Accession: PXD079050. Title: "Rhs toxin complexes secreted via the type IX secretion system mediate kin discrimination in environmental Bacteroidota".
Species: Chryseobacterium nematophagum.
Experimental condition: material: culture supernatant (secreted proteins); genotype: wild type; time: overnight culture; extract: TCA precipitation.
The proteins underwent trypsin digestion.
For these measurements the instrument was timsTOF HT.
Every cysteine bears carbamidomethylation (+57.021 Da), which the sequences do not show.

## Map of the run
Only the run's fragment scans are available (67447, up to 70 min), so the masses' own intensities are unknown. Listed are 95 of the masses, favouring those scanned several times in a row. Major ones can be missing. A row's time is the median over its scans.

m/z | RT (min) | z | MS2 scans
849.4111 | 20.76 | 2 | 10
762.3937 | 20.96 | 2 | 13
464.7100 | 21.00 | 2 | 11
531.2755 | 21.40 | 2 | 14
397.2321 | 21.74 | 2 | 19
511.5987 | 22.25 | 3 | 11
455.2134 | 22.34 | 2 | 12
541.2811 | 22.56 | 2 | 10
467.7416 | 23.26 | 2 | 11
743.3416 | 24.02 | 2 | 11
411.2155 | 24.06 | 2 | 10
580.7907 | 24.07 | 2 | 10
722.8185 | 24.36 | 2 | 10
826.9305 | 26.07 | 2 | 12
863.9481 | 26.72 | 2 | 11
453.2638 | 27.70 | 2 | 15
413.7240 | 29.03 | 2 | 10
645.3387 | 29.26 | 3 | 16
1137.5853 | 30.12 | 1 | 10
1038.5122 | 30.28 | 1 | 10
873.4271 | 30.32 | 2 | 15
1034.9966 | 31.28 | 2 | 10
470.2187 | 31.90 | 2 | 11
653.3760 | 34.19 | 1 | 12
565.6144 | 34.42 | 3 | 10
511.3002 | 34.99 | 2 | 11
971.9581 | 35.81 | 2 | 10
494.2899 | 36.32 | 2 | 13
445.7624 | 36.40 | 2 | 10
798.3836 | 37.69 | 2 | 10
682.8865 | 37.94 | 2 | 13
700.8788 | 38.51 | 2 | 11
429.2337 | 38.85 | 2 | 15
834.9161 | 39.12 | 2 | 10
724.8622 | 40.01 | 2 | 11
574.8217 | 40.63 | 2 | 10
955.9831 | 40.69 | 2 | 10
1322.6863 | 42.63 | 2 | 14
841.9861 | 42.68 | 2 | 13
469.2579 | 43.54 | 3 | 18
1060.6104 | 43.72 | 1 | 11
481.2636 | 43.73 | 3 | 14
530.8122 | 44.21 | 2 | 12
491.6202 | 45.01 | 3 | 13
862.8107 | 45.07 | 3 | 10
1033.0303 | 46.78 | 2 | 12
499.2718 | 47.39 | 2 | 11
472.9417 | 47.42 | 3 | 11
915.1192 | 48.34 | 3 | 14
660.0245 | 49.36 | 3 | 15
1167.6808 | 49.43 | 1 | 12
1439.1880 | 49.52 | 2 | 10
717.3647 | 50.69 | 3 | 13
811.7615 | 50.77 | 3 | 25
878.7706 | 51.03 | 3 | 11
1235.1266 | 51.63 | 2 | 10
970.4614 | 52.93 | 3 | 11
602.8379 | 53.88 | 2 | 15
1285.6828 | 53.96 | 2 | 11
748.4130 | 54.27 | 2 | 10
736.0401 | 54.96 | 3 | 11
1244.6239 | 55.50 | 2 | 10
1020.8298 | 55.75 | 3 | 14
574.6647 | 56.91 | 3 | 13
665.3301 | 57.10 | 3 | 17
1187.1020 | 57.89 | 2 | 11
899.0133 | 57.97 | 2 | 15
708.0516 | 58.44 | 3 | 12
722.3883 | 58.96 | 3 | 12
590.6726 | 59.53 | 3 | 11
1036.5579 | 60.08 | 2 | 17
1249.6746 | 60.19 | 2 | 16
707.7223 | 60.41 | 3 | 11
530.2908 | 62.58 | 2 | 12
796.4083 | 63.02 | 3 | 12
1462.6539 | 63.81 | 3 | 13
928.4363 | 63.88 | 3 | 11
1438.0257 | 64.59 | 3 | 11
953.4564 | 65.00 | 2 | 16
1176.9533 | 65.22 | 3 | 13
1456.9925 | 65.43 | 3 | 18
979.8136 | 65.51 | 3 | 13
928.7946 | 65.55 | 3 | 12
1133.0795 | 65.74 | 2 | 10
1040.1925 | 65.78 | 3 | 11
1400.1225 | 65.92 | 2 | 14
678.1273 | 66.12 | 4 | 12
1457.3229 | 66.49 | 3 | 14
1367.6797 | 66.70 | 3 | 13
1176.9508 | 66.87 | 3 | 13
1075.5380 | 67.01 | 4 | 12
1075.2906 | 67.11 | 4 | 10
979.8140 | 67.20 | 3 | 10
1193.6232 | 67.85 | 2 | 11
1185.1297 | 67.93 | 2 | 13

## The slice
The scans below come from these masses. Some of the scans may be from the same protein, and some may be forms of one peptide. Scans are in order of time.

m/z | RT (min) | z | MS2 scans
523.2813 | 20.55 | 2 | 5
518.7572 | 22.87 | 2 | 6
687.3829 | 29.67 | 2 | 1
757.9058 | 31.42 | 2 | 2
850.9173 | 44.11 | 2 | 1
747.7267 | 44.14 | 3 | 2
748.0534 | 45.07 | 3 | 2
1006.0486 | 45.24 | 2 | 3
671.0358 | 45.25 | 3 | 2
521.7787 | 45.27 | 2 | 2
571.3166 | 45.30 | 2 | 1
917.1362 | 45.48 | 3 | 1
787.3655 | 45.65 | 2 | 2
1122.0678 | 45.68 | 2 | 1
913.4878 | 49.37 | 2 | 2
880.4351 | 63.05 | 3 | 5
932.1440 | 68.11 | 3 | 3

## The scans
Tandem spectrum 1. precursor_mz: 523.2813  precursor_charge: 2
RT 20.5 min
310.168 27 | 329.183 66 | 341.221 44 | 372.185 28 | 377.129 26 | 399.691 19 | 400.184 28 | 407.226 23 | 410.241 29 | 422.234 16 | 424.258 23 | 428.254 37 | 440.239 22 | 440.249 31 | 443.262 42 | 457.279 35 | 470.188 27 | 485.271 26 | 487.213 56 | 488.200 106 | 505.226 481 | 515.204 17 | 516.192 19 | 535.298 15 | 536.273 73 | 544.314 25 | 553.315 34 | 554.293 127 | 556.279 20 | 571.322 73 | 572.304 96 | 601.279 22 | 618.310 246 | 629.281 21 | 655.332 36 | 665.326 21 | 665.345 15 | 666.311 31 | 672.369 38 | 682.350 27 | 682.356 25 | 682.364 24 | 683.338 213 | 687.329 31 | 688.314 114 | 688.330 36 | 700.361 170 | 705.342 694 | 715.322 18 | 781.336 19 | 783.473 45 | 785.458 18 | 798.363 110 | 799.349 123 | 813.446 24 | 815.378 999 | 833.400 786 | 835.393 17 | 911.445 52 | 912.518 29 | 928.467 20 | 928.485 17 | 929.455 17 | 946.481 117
Ranked matches:
1) VIQSIKNED [very high, 99%]
Protein: Right-handed parallel beta-helix repeat-containing protein (D1632_18045, A0A3M7L648)
Peaks accounted for:
  833.400 y7
  705.342 y6
  505.226 y4
  618.310 y5
  946.481 y8
  688.314 y6-NH3
  488.200 y4-NH3
  329.183 internal-IQS
  487.213 y4-H2O
  783.473 b7
  341.221 b3
  443.262 internal-SIKN
  428.254 b4
  457.279 internal-QSIK
  687.329 y6-H2O
  410.241 b4-H2O
  912.518 b8
  377.129 y3
  485.271 internal-IKNE
  601.279 y5-NH3
  928.467 y8-H2O
  929.455 y8-NH3

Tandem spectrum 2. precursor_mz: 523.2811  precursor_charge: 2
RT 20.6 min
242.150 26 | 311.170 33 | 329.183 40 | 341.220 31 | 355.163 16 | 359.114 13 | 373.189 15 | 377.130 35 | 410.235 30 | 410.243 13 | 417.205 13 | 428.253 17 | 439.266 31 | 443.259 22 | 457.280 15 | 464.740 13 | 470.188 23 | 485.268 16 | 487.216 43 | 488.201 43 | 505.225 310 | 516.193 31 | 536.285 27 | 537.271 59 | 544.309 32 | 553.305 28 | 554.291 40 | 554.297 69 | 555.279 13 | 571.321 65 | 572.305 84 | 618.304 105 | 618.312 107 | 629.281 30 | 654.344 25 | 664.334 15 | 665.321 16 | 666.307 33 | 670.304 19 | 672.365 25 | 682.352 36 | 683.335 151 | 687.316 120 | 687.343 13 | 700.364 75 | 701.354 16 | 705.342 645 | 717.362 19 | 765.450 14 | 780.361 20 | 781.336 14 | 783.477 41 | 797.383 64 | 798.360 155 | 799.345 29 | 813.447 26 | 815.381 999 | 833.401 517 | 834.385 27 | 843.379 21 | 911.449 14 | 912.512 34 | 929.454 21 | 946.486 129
Same precursor as scan 1 and at about the same time. The peaks in common include scan 1's b7, b8, y3, y4, y5, y6, y7 and y8.
Ranked matches:
1) VIQSIKNED [very high, 99%]
Protein: Right-handed parallel beta-helix repeat-containing protein (D1632_18045, A0A3M7L648)
Peaks accounted for:
  815.381 y7-H2O
  705.342 y6
  833.401 y7
  505.225 y4
  946.486 y8
  618.312 y5
  487.216 y4-H2O
  488.201 y4-NH3
  783.477 b7
  329.183 internal-IQS
  377.130 y3
  912.512 b8
  311.170 internal-IQS-H2O
  341.220 b3
  242.150 internal-IQ
  443.259 internal-SIKN
  929.454 y8-NH3
  428.253 b4
  457.280 internal-QSIK
  359.114 y3-H2O
  410.243 b4-H2O
  687.343 y6-H2O
  464.740 y8-H2O++
  417.205 y7++

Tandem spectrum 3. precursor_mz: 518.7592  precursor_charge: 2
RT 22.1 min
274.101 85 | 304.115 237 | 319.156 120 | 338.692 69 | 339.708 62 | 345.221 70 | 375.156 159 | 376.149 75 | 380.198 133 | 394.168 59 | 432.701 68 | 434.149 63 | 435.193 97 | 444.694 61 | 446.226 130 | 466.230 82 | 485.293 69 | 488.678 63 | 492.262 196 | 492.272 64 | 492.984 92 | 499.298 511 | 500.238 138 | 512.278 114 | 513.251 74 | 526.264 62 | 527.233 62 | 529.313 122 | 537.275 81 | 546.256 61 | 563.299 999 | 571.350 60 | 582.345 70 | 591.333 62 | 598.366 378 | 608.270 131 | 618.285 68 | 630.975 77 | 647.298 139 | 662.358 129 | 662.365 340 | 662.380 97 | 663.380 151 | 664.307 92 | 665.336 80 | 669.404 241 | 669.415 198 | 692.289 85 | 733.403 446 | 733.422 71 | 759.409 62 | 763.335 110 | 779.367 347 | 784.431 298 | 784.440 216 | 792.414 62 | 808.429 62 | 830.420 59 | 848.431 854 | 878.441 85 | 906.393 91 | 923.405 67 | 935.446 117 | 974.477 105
Ranked matches:
1) TSDAVAM(+15.99)AVR [very high, 99%]
Protein: Bifunctional nuclease family protein (D1631_11595, A0A3M7TG96)
Peaks accounted for:
  563.299 y5
  848.431 y8
  499.298 y5-CH4SO
  733.403 y7
  598.366 y6-CH4SO
  662.365 y6
  784.431 y8-CH4SO
  669.404 y7-CH4SO
  304.115 b3
  492.262 y4
  375.156 b4
  763.335 b8
  274.101 internal-SDA
  692.289 b7
  345.221 y3
  830.420 y8-H2O

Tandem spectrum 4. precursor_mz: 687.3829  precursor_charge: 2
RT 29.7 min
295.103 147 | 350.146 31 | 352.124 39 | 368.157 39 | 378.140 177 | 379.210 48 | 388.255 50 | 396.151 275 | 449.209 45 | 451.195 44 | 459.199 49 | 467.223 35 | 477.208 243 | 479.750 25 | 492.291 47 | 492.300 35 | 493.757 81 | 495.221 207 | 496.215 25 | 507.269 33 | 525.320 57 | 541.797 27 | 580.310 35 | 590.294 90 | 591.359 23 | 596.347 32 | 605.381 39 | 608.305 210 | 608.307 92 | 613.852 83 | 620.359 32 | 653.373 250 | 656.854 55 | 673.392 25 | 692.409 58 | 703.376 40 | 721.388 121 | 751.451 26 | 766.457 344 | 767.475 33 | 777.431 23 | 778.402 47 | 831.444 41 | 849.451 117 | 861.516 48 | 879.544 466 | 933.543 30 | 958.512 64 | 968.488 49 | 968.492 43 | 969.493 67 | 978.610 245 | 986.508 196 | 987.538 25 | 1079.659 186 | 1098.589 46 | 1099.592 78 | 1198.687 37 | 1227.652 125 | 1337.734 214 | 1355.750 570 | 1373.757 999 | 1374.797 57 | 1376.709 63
Ranked matches: none found

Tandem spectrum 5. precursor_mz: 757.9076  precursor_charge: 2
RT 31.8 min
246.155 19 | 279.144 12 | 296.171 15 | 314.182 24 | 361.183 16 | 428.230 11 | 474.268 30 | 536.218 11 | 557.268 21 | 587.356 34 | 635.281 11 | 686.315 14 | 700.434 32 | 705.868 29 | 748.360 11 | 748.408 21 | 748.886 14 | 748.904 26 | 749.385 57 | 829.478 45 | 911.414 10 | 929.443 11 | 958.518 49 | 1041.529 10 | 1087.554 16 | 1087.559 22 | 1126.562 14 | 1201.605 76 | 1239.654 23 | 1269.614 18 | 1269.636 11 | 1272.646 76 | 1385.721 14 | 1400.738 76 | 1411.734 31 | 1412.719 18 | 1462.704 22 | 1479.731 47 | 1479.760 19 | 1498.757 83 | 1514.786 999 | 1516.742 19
Ranked matches:
1) NKANEEELILDAR [high, 90%]
Protein: Bifunctional nuclease family protein (D1631_11595, A0A3M7TG96)
Peaks accounted for:
  1514.786 precursor
  1201.605 y10
  1400.738 y12
  1272.646 y11
  749.385 precursor-NH3++
  958.518 y8
  829.478 y7
  587.356 y5
  700.434 y6
  474.268 y4
  314.182 b3
  1087.559 y9
  557.268 b5
  246.155 y2
  361.183 y3
  296.171 b3-H2O
  748.886 precursor-H2O++
  686.315 b6
  428.230 b4
  1269.636 b11
  1041.529 b9
  911.414 b8-NH3

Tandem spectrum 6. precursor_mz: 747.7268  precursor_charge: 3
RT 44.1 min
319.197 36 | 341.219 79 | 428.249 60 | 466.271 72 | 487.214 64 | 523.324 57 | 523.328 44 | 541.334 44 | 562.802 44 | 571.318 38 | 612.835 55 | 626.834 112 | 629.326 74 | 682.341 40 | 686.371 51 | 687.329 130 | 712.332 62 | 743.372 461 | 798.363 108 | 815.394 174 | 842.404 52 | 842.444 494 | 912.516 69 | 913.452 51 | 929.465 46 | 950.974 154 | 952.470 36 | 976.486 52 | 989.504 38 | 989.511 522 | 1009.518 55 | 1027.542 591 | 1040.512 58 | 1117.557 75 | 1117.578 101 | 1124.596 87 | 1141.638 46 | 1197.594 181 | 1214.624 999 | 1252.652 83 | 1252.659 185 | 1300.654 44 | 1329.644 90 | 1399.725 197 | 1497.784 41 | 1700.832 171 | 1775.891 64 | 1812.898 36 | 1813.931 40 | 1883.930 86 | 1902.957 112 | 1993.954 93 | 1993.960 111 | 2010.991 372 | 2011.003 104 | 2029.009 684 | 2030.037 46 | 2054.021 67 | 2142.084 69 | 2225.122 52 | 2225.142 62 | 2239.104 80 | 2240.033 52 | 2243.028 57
Relative to scan 1, this peptide measures about 1195.61 Da heavier. Recurring here: scan 1's b3, b4 and b8. Shifted by that mass: scan 1's y4 to 1700.832 (y14 here), y5 to 1813.931 (y15 here), y7 to 2029.009 (y17 here), y8 to 2142.084 (y18 here).
Ranked matches:
1) VIQSIKNEDPQFVNYFTAK [very high, 99%]
Protein: Right-handed parallel beta-helix repeat-containing protein (D1632_18045, A0A3M7L648)
Peaks accounted for:
  1214.624 y10
  2029.009 y17
  1027.542 b9
  989.511 y8
  842.444 y7
  743.372 y6
  2010.991 y17-H2O
  1399.725 b12
  1197.594 y10-NH3
  1700.832 y14
  950.974 y16++
  626.834 b11++
  1117.578 y9
  1329.644 y11
  1124.596 b10
  1883.930 y16-NH3
  1252.652 b11
  341.219 b3
  629.326 y5
  466.271 y4
  2142.084 y18
  912.516 b8
  1775.891 b15
  487.214 internal-KNED
  428.249 b4
  523.324 b5-H2O
  1009.518 b9-H2O
  842.404 y14-NH3++
  562.802 b10++
  541.334 b5
  1813.931 y15
  319.197 y3

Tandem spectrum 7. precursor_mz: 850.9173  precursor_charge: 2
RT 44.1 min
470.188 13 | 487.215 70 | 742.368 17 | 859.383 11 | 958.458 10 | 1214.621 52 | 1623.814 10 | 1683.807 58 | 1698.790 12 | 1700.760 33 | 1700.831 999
Relative to scan 6, the neutral mass is about 540.34 Da lighter. Shared peaks include scan 6's y10. Shifted by that mass: scan 6's b9 to 487.215 (b4 here), b12 to 859.383 (b7 here).
Ranked matches:
1) KNEDPQFVNYFTAK [low, 60%]
Protein: Right-handed parallel beta-helix repeat-containing protein (D1632_18045, A0A3M7L648), if the peptide is right
Peaks accounted for:
  1700.831 precursor
  487.215 b4
  1214.621 y10
  470.188 b4-NH3
  859.383 b7
  958.458 b8

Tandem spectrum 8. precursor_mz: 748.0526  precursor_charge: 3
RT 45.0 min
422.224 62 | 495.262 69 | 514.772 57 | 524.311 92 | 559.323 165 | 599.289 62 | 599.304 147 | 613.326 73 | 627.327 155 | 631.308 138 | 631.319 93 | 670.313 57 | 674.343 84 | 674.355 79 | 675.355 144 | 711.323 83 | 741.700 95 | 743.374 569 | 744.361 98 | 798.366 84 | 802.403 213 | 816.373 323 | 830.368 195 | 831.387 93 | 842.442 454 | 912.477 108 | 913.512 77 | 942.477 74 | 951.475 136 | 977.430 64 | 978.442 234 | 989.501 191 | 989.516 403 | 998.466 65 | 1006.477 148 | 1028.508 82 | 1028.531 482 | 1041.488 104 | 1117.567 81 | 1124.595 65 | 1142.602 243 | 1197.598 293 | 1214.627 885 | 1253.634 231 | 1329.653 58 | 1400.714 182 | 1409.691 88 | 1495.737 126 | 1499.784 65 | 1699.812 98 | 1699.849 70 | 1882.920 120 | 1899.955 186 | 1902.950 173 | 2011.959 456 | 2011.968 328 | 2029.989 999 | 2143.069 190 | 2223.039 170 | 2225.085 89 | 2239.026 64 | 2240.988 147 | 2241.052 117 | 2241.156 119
Relative to scan 6, this peptide measures about 0.98 Da heavier. The peaks in common include scan 6's y6, y7, y8, y9, y10 and y11. Shifted by that mass, divided by the ion's charge: that scan's b8 to 913.512, b9 to 1028.531, b11 to 1253.634, b11++ to 627.327, b12 to 1400.714.
Ranked matches:
1) VIQSIKN(+0.98)EDPQFVNYFTAK [moderate, 75%]
2) VIQ(+0.98)SIKNEDPQFVNYFTAK [very low, 15%]
Positional isomers that this scan does not fully resolve.
Protein: Right-handed parallel beta-helix repeat-containing protein (D1632_18045, A0A3M7L648)
Peaks accounted for, assuming the first:
  2029.989 y17
  1214.627 y10
  743.374 y6
  1028.531 b9
  842.442 y7
  989.516 y8
  2011.968 y17-H2O
  1197.598 y10-NH3
  1253.634 b11
  2143.069 y18
  1400.714 b12
  627.327 b11++
  599.304 y10-NH3++
  951.475 y16++
  524.311 b5-NH3
  1117.567 y9
  913.512 b8
  942.477 y16-H2O++
  495.262 y8++
  1499.784 b13
  1329.653 y11
  514.772 b9++

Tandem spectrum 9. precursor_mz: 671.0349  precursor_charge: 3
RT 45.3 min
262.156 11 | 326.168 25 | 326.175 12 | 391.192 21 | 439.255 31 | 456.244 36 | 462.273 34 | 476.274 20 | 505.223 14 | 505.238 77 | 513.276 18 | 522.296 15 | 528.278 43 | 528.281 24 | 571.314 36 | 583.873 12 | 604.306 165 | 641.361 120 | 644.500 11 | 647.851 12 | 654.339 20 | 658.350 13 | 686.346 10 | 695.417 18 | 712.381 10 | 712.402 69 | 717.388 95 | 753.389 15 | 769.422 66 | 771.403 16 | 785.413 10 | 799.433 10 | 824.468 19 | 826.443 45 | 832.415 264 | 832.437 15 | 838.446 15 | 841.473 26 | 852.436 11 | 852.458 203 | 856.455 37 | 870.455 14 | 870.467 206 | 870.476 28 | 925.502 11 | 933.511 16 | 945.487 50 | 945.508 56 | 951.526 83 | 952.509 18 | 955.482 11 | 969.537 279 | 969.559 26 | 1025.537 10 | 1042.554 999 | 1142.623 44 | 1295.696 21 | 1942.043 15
Ranked matches:
1) GKGDVAIAGTVPLDIVNESR [very high, 99%]
Protein: Right-handed parallel beta-helix repeat-containing protein (D1632_18045, A0A3M7L648)
Peaks accounted for:
  1042.554 y9
  969.537 b11
  832.415 y7
  870.467 b10
  852.458 b10-H2O
  604.306 y5
  641.361 b7
  717.388 y6
  951.526 b11-H2O
  505.238 y4
  712.402 b8
  769.422 b9
  945.508 y8
  528.278 b6
  571.314 y10++
  456.244 internal-IVNE
  439.255 internal-PLDI
  326.168 internal-PLD
  391.192 y3
  952.509 b11-NH3
  647.851 b14++
  1025.537 y9-NH3

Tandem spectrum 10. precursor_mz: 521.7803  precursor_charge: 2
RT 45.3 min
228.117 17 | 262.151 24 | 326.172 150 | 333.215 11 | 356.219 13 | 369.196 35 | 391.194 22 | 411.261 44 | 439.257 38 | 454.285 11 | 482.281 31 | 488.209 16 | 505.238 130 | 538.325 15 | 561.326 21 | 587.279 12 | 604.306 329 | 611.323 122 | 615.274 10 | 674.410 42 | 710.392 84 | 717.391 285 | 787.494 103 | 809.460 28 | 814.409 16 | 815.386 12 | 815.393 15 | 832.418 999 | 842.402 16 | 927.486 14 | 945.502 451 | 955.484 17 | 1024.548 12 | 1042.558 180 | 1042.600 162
Against scan 9, this peptide measures about 968.54 Da lighter. The peaks in common include scan 9's y3, y4, y5, y6, y7 and y8.
Ranked matches:
1) PLDIVNESR [very high, 99%]
Protein: Right-handed parallel beta-helix repeat-containing protein (D1632_18045, A0A3M7L648)
Peaks accounted for:
  832.418 y7
  945.502 y8
  604.306 y5
  717.391 y6
  1042.558 precursor
  326.172 b3
  505.238 y4
  411.261 a4
  439.257 b4
  262.151 y2
  391.194 y3
  814.409 y7-H2O
  488.209 y4-NH3
  538.325 b5
  927.486 y8-H2O
  815.386 y7-NH3
  587.279 y5-NH3

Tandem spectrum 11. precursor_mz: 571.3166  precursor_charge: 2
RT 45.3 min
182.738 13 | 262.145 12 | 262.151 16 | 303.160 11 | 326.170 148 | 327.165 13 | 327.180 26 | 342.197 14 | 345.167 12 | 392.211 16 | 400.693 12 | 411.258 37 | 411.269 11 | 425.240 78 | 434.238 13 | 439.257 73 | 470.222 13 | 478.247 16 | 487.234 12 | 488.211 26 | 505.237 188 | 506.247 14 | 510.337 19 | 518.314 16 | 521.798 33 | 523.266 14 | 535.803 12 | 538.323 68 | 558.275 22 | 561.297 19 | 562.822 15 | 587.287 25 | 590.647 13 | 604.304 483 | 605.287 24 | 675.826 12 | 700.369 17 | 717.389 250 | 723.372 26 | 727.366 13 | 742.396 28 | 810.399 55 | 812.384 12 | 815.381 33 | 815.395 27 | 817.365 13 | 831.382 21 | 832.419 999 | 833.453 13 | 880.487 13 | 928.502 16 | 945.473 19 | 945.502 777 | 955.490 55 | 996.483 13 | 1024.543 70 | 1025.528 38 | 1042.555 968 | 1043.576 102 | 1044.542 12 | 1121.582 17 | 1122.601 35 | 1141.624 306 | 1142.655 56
Relative to scan 10, the neutral mass is about 99.07 Da heavier. Shared peaks include scan 10's y2, y4, y5, y6, y7 and y8. Shifted by that mass: that scan's b3 to 425.240 (b4 here), b4 to 538.323 (b5 here).
Ranked matches:
1) VPLDIVNESR [very high, 99%]
Protein: Right-handed parallel beta-helix repeat-containing protein (D1632_18045, A0A3M7L648)
Peaks accounted for:
  832.419 y7
  1042.555 y9
  945.502 y8
  604.304 y5
  1141.624 precursor
  717.389 y6
  505.237 y4
  326.170 internal-PLD
  425.240 b4
  439.257 internal-PLDI
  1024.543 y9-H2O
  538.323 b5
  1025.528 y9-NH3
  815.395 y7-NH3
  488.211 y4-NH3
  700.369 y6-NH3
  262.151 y2
  880.487 b8

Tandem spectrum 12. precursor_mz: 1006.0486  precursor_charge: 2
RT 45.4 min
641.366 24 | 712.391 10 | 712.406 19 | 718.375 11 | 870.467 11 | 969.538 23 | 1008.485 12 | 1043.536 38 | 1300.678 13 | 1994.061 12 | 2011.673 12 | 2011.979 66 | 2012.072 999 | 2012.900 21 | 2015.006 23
Same neutral mass as scan 9, in a different charge state and at about the same time. The peaks in common include scan 9's b7, b8, b10 and b11.
Ranked matches:
1) GKGDVAIAGTVPLDIVNESR [low, 60%]
Protein: Right-handed parallel beta-helix repeat-containing protein (D1632_18045, A0A3M7L648), if the peptide is right
Peaks accounted for:
  641.366 b7
  969.538 b11
  712.406 b8
  870.467 b10

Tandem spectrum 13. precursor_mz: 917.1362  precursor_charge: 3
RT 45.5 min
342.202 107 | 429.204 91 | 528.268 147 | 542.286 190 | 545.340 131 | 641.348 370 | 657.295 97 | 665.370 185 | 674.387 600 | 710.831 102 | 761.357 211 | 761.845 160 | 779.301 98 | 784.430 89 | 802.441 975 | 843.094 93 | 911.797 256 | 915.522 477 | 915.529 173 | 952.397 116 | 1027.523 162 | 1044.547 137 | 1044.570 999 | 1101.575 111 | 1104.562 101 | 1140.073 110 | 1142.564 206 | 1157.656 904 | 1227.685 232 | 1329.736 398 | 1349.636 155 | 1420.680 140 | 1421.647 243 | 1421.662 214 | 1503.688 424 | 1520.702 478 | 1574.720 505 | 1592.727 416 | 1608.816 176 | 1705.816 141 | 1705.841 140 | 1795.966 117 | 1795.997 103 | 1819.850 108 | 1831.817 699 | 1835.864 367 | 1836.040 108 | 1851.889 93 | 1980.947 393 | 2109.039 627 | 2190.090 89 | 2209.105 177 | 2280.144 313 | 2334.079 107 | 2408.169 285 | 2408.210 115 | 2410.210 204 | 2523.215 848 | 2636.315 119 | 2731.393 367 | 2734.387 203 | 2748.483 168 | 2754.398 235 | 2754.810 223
Ranked matches:
1) LLDEAVKEEDYDTALEIQEEIKR [very high, 99%]
Protein: Bifunctional nuclease family protein (D1631_11595, A0A3M7TG96)
Peaks accounted for:
  1044.570 y8
  802.441 y6
  1157.656 y9
  2523.215 y21
  2109.039 y17
  674.387 y5
  1574.720 b14-H2O
  1503.688 b13-H2O
  1592.727 b14
  1329.736 y11
  1980.947 y16
  641.348 b6
  2408.169 y20
  761.357 b13++
  1142.564 b10
  542.286 b5
  665.370 y11++
  915.529 y7
  1027.523 b9
  1705.816 b15
  545.340 y4
  2636.315 y22
  1140.073 y19++
  342.202 b3
  2334.079 b20
  710.831 b12++
  1104.562 y18++
  1851.889 y15
  2190.090 y18-H2O
  784.430 y6-H2O

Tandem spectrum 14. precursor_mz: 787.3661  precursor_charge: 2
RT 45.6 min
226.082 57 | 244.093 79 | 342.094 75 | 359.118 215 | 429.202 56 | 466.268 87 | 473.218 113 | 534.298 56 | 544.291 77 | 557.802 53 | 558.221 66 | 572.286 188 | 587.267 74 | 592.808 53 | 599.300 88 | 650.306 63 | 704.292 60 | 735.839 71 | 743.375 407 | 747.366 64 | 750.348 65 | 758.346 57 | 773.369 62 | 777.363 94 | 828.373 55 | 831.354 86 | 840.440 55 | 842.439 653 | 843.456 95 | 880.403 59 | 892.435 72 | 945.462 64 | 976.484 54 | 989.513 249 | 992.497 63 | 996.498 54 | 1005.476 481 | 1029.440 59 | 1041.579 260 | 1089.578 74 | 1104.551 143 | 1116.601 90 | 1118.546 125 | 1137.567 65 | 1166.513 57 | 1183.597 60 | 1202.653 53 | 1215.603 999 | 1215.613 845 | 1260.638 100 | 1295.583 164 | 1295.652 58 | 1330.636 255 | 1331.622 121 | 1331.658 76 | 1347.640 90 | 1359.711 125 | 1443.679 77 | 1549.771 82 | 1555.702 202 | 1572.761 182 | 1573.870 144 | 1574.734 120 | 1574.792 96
Compared with scan 6, this peptide measures about 667.44 Da lighter. Shared peaks include that scan's y4, y6, y7 and y8.
Ranked matches:
1) NEDPQ(+0.98)FVNYFTAK [very high, 99%]
Protein: Right-handed parallel beta-helix repeat-containing protein (D1632_18045, A0A3M7L648)
Peaks accounted for:
  1215.603 y10
  842.439 y7
  743.375 y6
  1330.636 y11
  989.513 y8
  359.118 b3
  1118.546 y9
  599.300 y10-H2O++
  466.268 y4
  831.354 b7
  244.093 b2
  342.094 b3-NH3
  750.348 internal-PQ(+0.98)FVNY
  226.082 b2-H2O

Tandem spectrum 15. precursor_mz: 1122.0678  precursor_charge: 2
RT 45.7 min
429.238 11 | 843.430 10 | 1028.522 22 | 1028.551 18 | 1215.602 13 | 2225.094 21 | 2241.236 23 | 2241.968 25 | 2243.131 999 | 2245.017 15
Ranked matches:
1) VIQ(+0.98)SIKNEDPQFVN(+0.98)YFTAK [low, 40%]
2) VIQSIKN(+0.98)EDPQFVN(+0.98)YFTAK [very low, 5%]
3) VIQ(+0.98)SIKNEDPQ(+0.98)FVNYFTAK [very low, 5%]
Positional isomers that this scan does not fully resolve.
Protein: Right-handed parallel beta-helix repeat-containing protein (D1632_18045, A0A3M7L648), if the peptide is right
Peaks accounted for, assuming the first:
  2243.131 precursor
  1028.522 b9
  1215.602 y10
  429.238 b4
  843.430 y7

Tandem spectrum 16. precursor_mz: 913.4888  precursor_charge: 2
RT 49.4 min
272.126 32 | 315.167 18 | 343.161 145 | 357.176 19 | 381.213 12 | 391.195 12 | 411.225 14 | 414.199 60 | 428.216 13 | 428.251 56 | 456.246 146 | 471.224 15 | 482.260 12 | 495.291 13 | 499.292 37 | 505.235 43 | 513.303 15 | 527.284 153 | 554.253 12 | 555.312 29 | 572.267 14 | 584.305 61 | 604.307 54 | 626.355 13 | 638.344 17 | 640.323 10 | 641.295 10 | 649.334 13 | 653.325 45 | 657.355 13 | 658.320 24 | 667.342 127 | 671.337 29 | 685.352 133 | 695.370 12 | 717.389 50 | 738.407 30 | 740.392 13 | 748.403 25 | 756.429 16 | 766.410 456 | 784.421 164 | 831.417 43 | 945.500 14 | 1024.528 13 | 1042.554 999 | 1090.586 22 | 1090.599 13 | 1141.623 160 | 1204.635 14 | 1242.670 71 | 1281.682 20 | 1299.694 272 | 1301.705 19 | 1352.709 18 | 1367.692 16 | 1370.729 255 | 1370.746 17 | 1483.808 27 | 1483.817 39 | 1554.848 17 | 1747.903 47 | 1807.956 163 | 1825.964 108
Against scan 9, this peptide measures about 185.12 Da lighter. Shared peaks include that scan's y3, y4, y5, y6, y8 and y9. Moved by the same mass: that scan's b6 to 343.161 (b4 here), b7 to 456.246 (b5 here), b8 to 527.284 (b6 here), b9 to 584.305 (b7 here), b10 to 685.352 (b8 here).
Ranked matches:
1) GDVAIAGTVPLDIVNESR [very high, 99%]
Protein: Right-handed parallel beta-helix repeat-containing protein (D1632_18045, A0A3M7L648)
Peaks accounted for:
  1042.554 y9
  766.410 b9-H2O
  1299.694 y12
  1370.729 y13
  784.421 b9
  1141.623 y10
  527.284 b6
  456.246 b5
  343.161 b4
  685.352 b8
  667.342 b8-H2O
  1825.964 precursor
  1242.670 y11
  584.305 b7
  428.251 a5
  604.307 y5
  717.389 y6
  505.235 y4
  499.292 a6
  272.126 b3
  1483.808 y14
  1281.682 y12-H2O
  1352.709 y13-H2O
  315.167 a4
  1554.848 y15
  756.429 a9
  945.500 y8
  657.355 a8
  391.195 y3

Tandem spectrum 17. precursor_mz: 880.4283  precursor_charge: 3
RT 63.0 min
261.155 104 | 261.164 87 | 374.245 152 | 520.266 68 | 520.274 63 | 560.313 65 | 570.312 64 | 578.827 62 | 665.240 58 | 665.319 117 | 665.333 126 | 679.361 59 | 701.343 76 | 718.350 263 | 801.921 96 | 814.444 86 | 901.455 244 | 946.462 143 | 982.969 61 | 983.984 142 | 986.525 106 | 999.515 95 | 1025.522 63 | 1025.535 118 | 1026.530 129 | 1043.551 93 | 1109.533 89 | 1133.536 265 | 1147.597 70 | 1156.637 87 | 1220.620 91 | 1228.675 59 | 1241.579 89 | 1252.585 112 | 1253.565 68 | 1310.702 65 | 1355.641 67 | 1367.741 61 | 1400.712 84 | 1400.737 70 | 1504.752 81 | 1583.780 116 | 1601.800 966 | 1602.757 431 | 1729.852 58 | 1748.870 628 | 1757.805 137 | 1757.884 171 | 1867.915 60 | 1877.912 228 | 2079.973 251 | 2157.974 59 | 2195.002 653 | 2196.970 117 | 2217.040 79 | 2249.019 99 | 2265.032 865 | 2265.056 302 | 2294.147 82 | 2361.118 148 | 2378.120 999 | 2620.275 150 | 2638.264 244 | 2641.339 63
Ranked matches:
1) FLLADN(+0.98)SEFPEDLFVVHTEYPR [high, 95%]
Protein: Uncharacterized protein (D1631_12580, A0A3M7TKH7)
Peaks accounted for:
  1601.800 y13
  2195.002 y18
  1748.870 y14
  2079.973 y17
  901.455 y7
  1877.912 y15
  374.245 b3
  2361.118 y20-H2O
  1583.780 y13-H2O
  2249.019 y19-NH3
  261.164 b2
  1504.752 y12
  1147.597 y9
  560.313 b5
  982.969 y16++

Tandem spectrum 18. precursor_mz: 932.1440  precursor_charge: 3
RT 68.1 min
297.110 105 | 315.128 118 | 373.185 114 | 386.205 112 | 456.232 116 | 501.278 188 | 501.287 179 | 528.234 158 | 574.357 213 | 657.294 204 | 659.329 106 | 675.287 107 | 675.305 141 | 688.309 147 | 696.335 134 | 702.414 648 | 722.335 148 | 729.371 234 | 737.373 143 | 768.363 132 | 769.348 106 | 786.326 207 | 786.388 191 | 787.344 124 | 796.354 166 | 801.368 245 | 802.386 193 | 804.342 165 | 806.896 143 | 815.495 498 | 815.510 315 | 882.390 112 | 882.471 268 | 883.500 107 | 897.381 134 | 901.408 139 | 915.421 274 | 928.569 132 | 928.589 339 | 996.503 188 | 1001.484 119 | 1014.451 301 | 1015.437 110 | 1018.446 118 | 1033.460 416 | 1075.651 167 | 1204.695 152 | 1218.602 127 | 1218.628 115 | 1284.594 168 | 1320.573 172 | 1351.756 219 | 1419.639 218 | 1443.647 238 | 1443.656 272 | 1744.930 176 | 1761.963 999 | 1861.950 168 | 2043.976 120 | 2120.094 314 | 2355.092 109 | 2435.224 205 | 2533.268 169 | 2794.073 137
Ranked matches:
1) ENAVNFEQTPGQQFEFLIQNSLLK [very high, 99%]
Protein: Right-handed parallel beta-helix repeat-containing protein (D1632_18045, A0A3M7L648)
Peaks accounted for:
  1761.963 y15
  702.414 y6
  815.495 y7
  1033.460 b9
  928.589 y8
  2120.094 y18
  1443.647 b13
  1351.756 y11
  574.357 y5
  786.326 b7-H2O
  657.294 b6-H2O
  1744.930 y15-NH3
  2533.268 y22-H2O
  1075.651 y9
  804.342 b7
  528.234 b5
  1204.695 y10
  675.305 b6
  315.128 b3
  1015.437 b9-H2O

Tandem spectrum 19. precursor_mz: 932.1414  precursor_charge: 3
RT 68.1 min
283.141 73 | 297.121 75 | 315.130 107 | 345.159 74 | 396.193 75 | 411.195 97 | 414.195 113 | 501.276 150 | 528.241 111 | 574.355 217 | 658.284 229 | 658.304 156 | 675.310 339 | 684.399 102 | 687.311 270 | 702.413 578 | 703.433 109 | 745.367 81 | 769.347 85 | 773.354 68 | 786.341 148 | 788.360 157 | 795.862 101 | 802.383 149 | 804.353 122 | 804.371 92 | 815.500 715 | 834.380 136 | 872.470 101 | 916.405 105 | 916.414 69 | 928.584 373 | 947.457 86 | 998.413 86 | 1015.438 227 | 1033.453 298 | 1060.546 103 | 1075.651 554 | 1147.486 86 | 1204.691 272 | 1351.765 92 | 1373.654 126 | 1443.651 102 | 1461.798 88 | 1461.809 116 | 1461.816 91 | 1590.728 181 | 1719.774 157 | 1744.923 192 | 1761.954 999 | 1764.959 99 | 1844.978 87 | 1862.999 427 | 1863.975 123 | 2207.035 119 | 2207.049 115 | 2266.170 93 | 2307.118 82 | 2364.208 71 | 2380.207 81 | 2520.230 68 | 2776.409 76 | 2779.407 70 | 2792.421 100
Same precursor as scan 18 and at about the same time. The peaks in common include that scan's y5, y6, y7, y8, y9, y10, y11 and y15.
Ranked matches:
1) ENAVNFEQTPGQQFEFLIQNSLLK [very high, 99%]
Protein: Right-handed parallel beta-helix repeat-containing protein (D1632_18045, A0A3M7L648)
Peaks accounted for:
  1761.954 y15
  815.500 y7
  702.413 y6
  1075.651 y9
  1862.999 y16
  928.584 y8
  675.310 b6
  1033.453 b9
  1204.691 y10
  687.311 internal-PGQQFE
  658.284 b6-NH3
  1015.438 b9-H2O
  574.355 y5
  1744.923 y15-NH3
  1590.728 b14
  1719.774 b15
  786.341 b7-H2O
  804.353 b7
  1461.809 y12-H2O
  414.195 b4
  528.241 b5
  315.130 b3
  1060.546 y18++
  684.399 y6-H2O
  1443.651 b13
  872.470 y15-H2O++
  411.195 internal-PGQQ
  1351.765 y11
  1844.978 y16-H2O
  297.121 b3-H2O
  283.141 internal-PGQ
  2364.208 y20-NH3
Probably mixed in: NMVTGAAQMDGAILVCAATDGPM(+15.99)PQTR (3+, m/z 931.43): b3 345.159, y4 501.276, y6 745.367, y7 802.383, b12 1147.486, b14 1373.654

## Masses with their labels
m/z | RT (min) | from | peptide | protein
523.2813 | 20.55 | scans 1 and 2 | VIQSIKNED | Right-handed parallel beta-helix repeat-containing protein (A0A3M7L648)
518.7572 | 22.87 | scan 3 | TSDAVAM(+15.99)AVR | Bifunctional nuclease family protein (A0A3M7TG96)
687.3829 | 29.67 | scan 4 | not assigned | -
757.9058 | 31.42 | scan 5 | NKANEEELILDAR | Bifunctional nuclease family protein (A0A3M7TG96)
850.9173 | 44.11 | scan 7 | KNEDPQFVNYFTAK (uncertain) | Right-handed parallel beta-helix repeat-containing protein (A0A3M7L648), if the peptide is right
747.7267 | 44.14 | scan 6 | VIQSIKNEDPQFVNYFTAK | Right-handed parallel beta-helix repeat-containing protein (A0A3M7L648)
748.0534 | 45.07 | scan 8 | VIQSIKN(+0.98)EDPQFVNYFTAK (site uncertain) | Right-handed parallel beta-helix repeat-containing protein (A0A3M7L648)
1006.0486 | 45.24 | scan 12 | GKGDVAIAGTVPLDIVNESR (uncertain) | Right-handed parallel beta-helix repeat-containing protein (A0A3M7L648), if the peptide is right
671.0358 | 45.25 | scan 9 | GKGDVAIAGTVPLDIVNESR | Right-handed parallel beta-helix repeat-containing protein (A0A3M7L648)
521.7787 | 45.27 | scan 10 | PLDIVNESR | Right-handed parallel beta-helix repeat-containing protein (A0A3M7L648)
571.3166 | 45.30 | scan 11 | VPLDIVNESR | Right-handed parallel beta-helix repeat-containing protein (A0A3M7L648)
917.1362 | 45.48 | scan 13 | LLDEAVKEEDYDTALEIQEEIKR | Bifunctional nuclease family protein (A0A3M7TG96)
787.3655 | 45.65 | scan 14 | NEDPQ(+0.98)FVNYFTAK | Right-handed parallel beta-helix repeat-containing protein (A0A3M7L648)
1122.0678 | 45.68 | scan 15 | VIQ(+0.98)SIKNEDPQFVN(+0.98)YFTAK (only a guess) | Right-handed parallel beta-helix repeat-containing protein (A0A3M7L648), if the peptide is right
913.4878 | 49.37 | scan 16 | GDVAIAGTVPLDIVNESR | Right-handed parallel beta-helix repeat-containing protein (A0A3M7L648)
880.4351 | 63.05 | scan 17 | FLLADN(+0.98)SEFPEDLFVVHTEYPR | Uncharacterized protein (A0A3M7TKH7)
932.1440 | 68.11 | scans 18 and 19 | ENAVNFEQTPGQQFEFLIQNSLLK | Right-handed parallel beta-helix repeat-containing protein (A0A3M7L648)

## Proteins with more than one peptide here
- Scans 1, 2, 6, 8, 9, 10, 11, 14, 16, 18 and 19: 8 peptides of Right-handed parallel beta-helix repeat-containing protein (D1632_18045, A0A3M7L648). These scans cover residues 369-392, 409-427 and 440-459 of its 469 residues. Scans 7, 12 and 15 may belong here too.
- Scans 3, 5 and 13: 3 peptides of Bifunctional nuclease family protein (D1631_11595, A0A3M7TG96). These scans cover residues 97-119 and 171-193 of its 199 residues.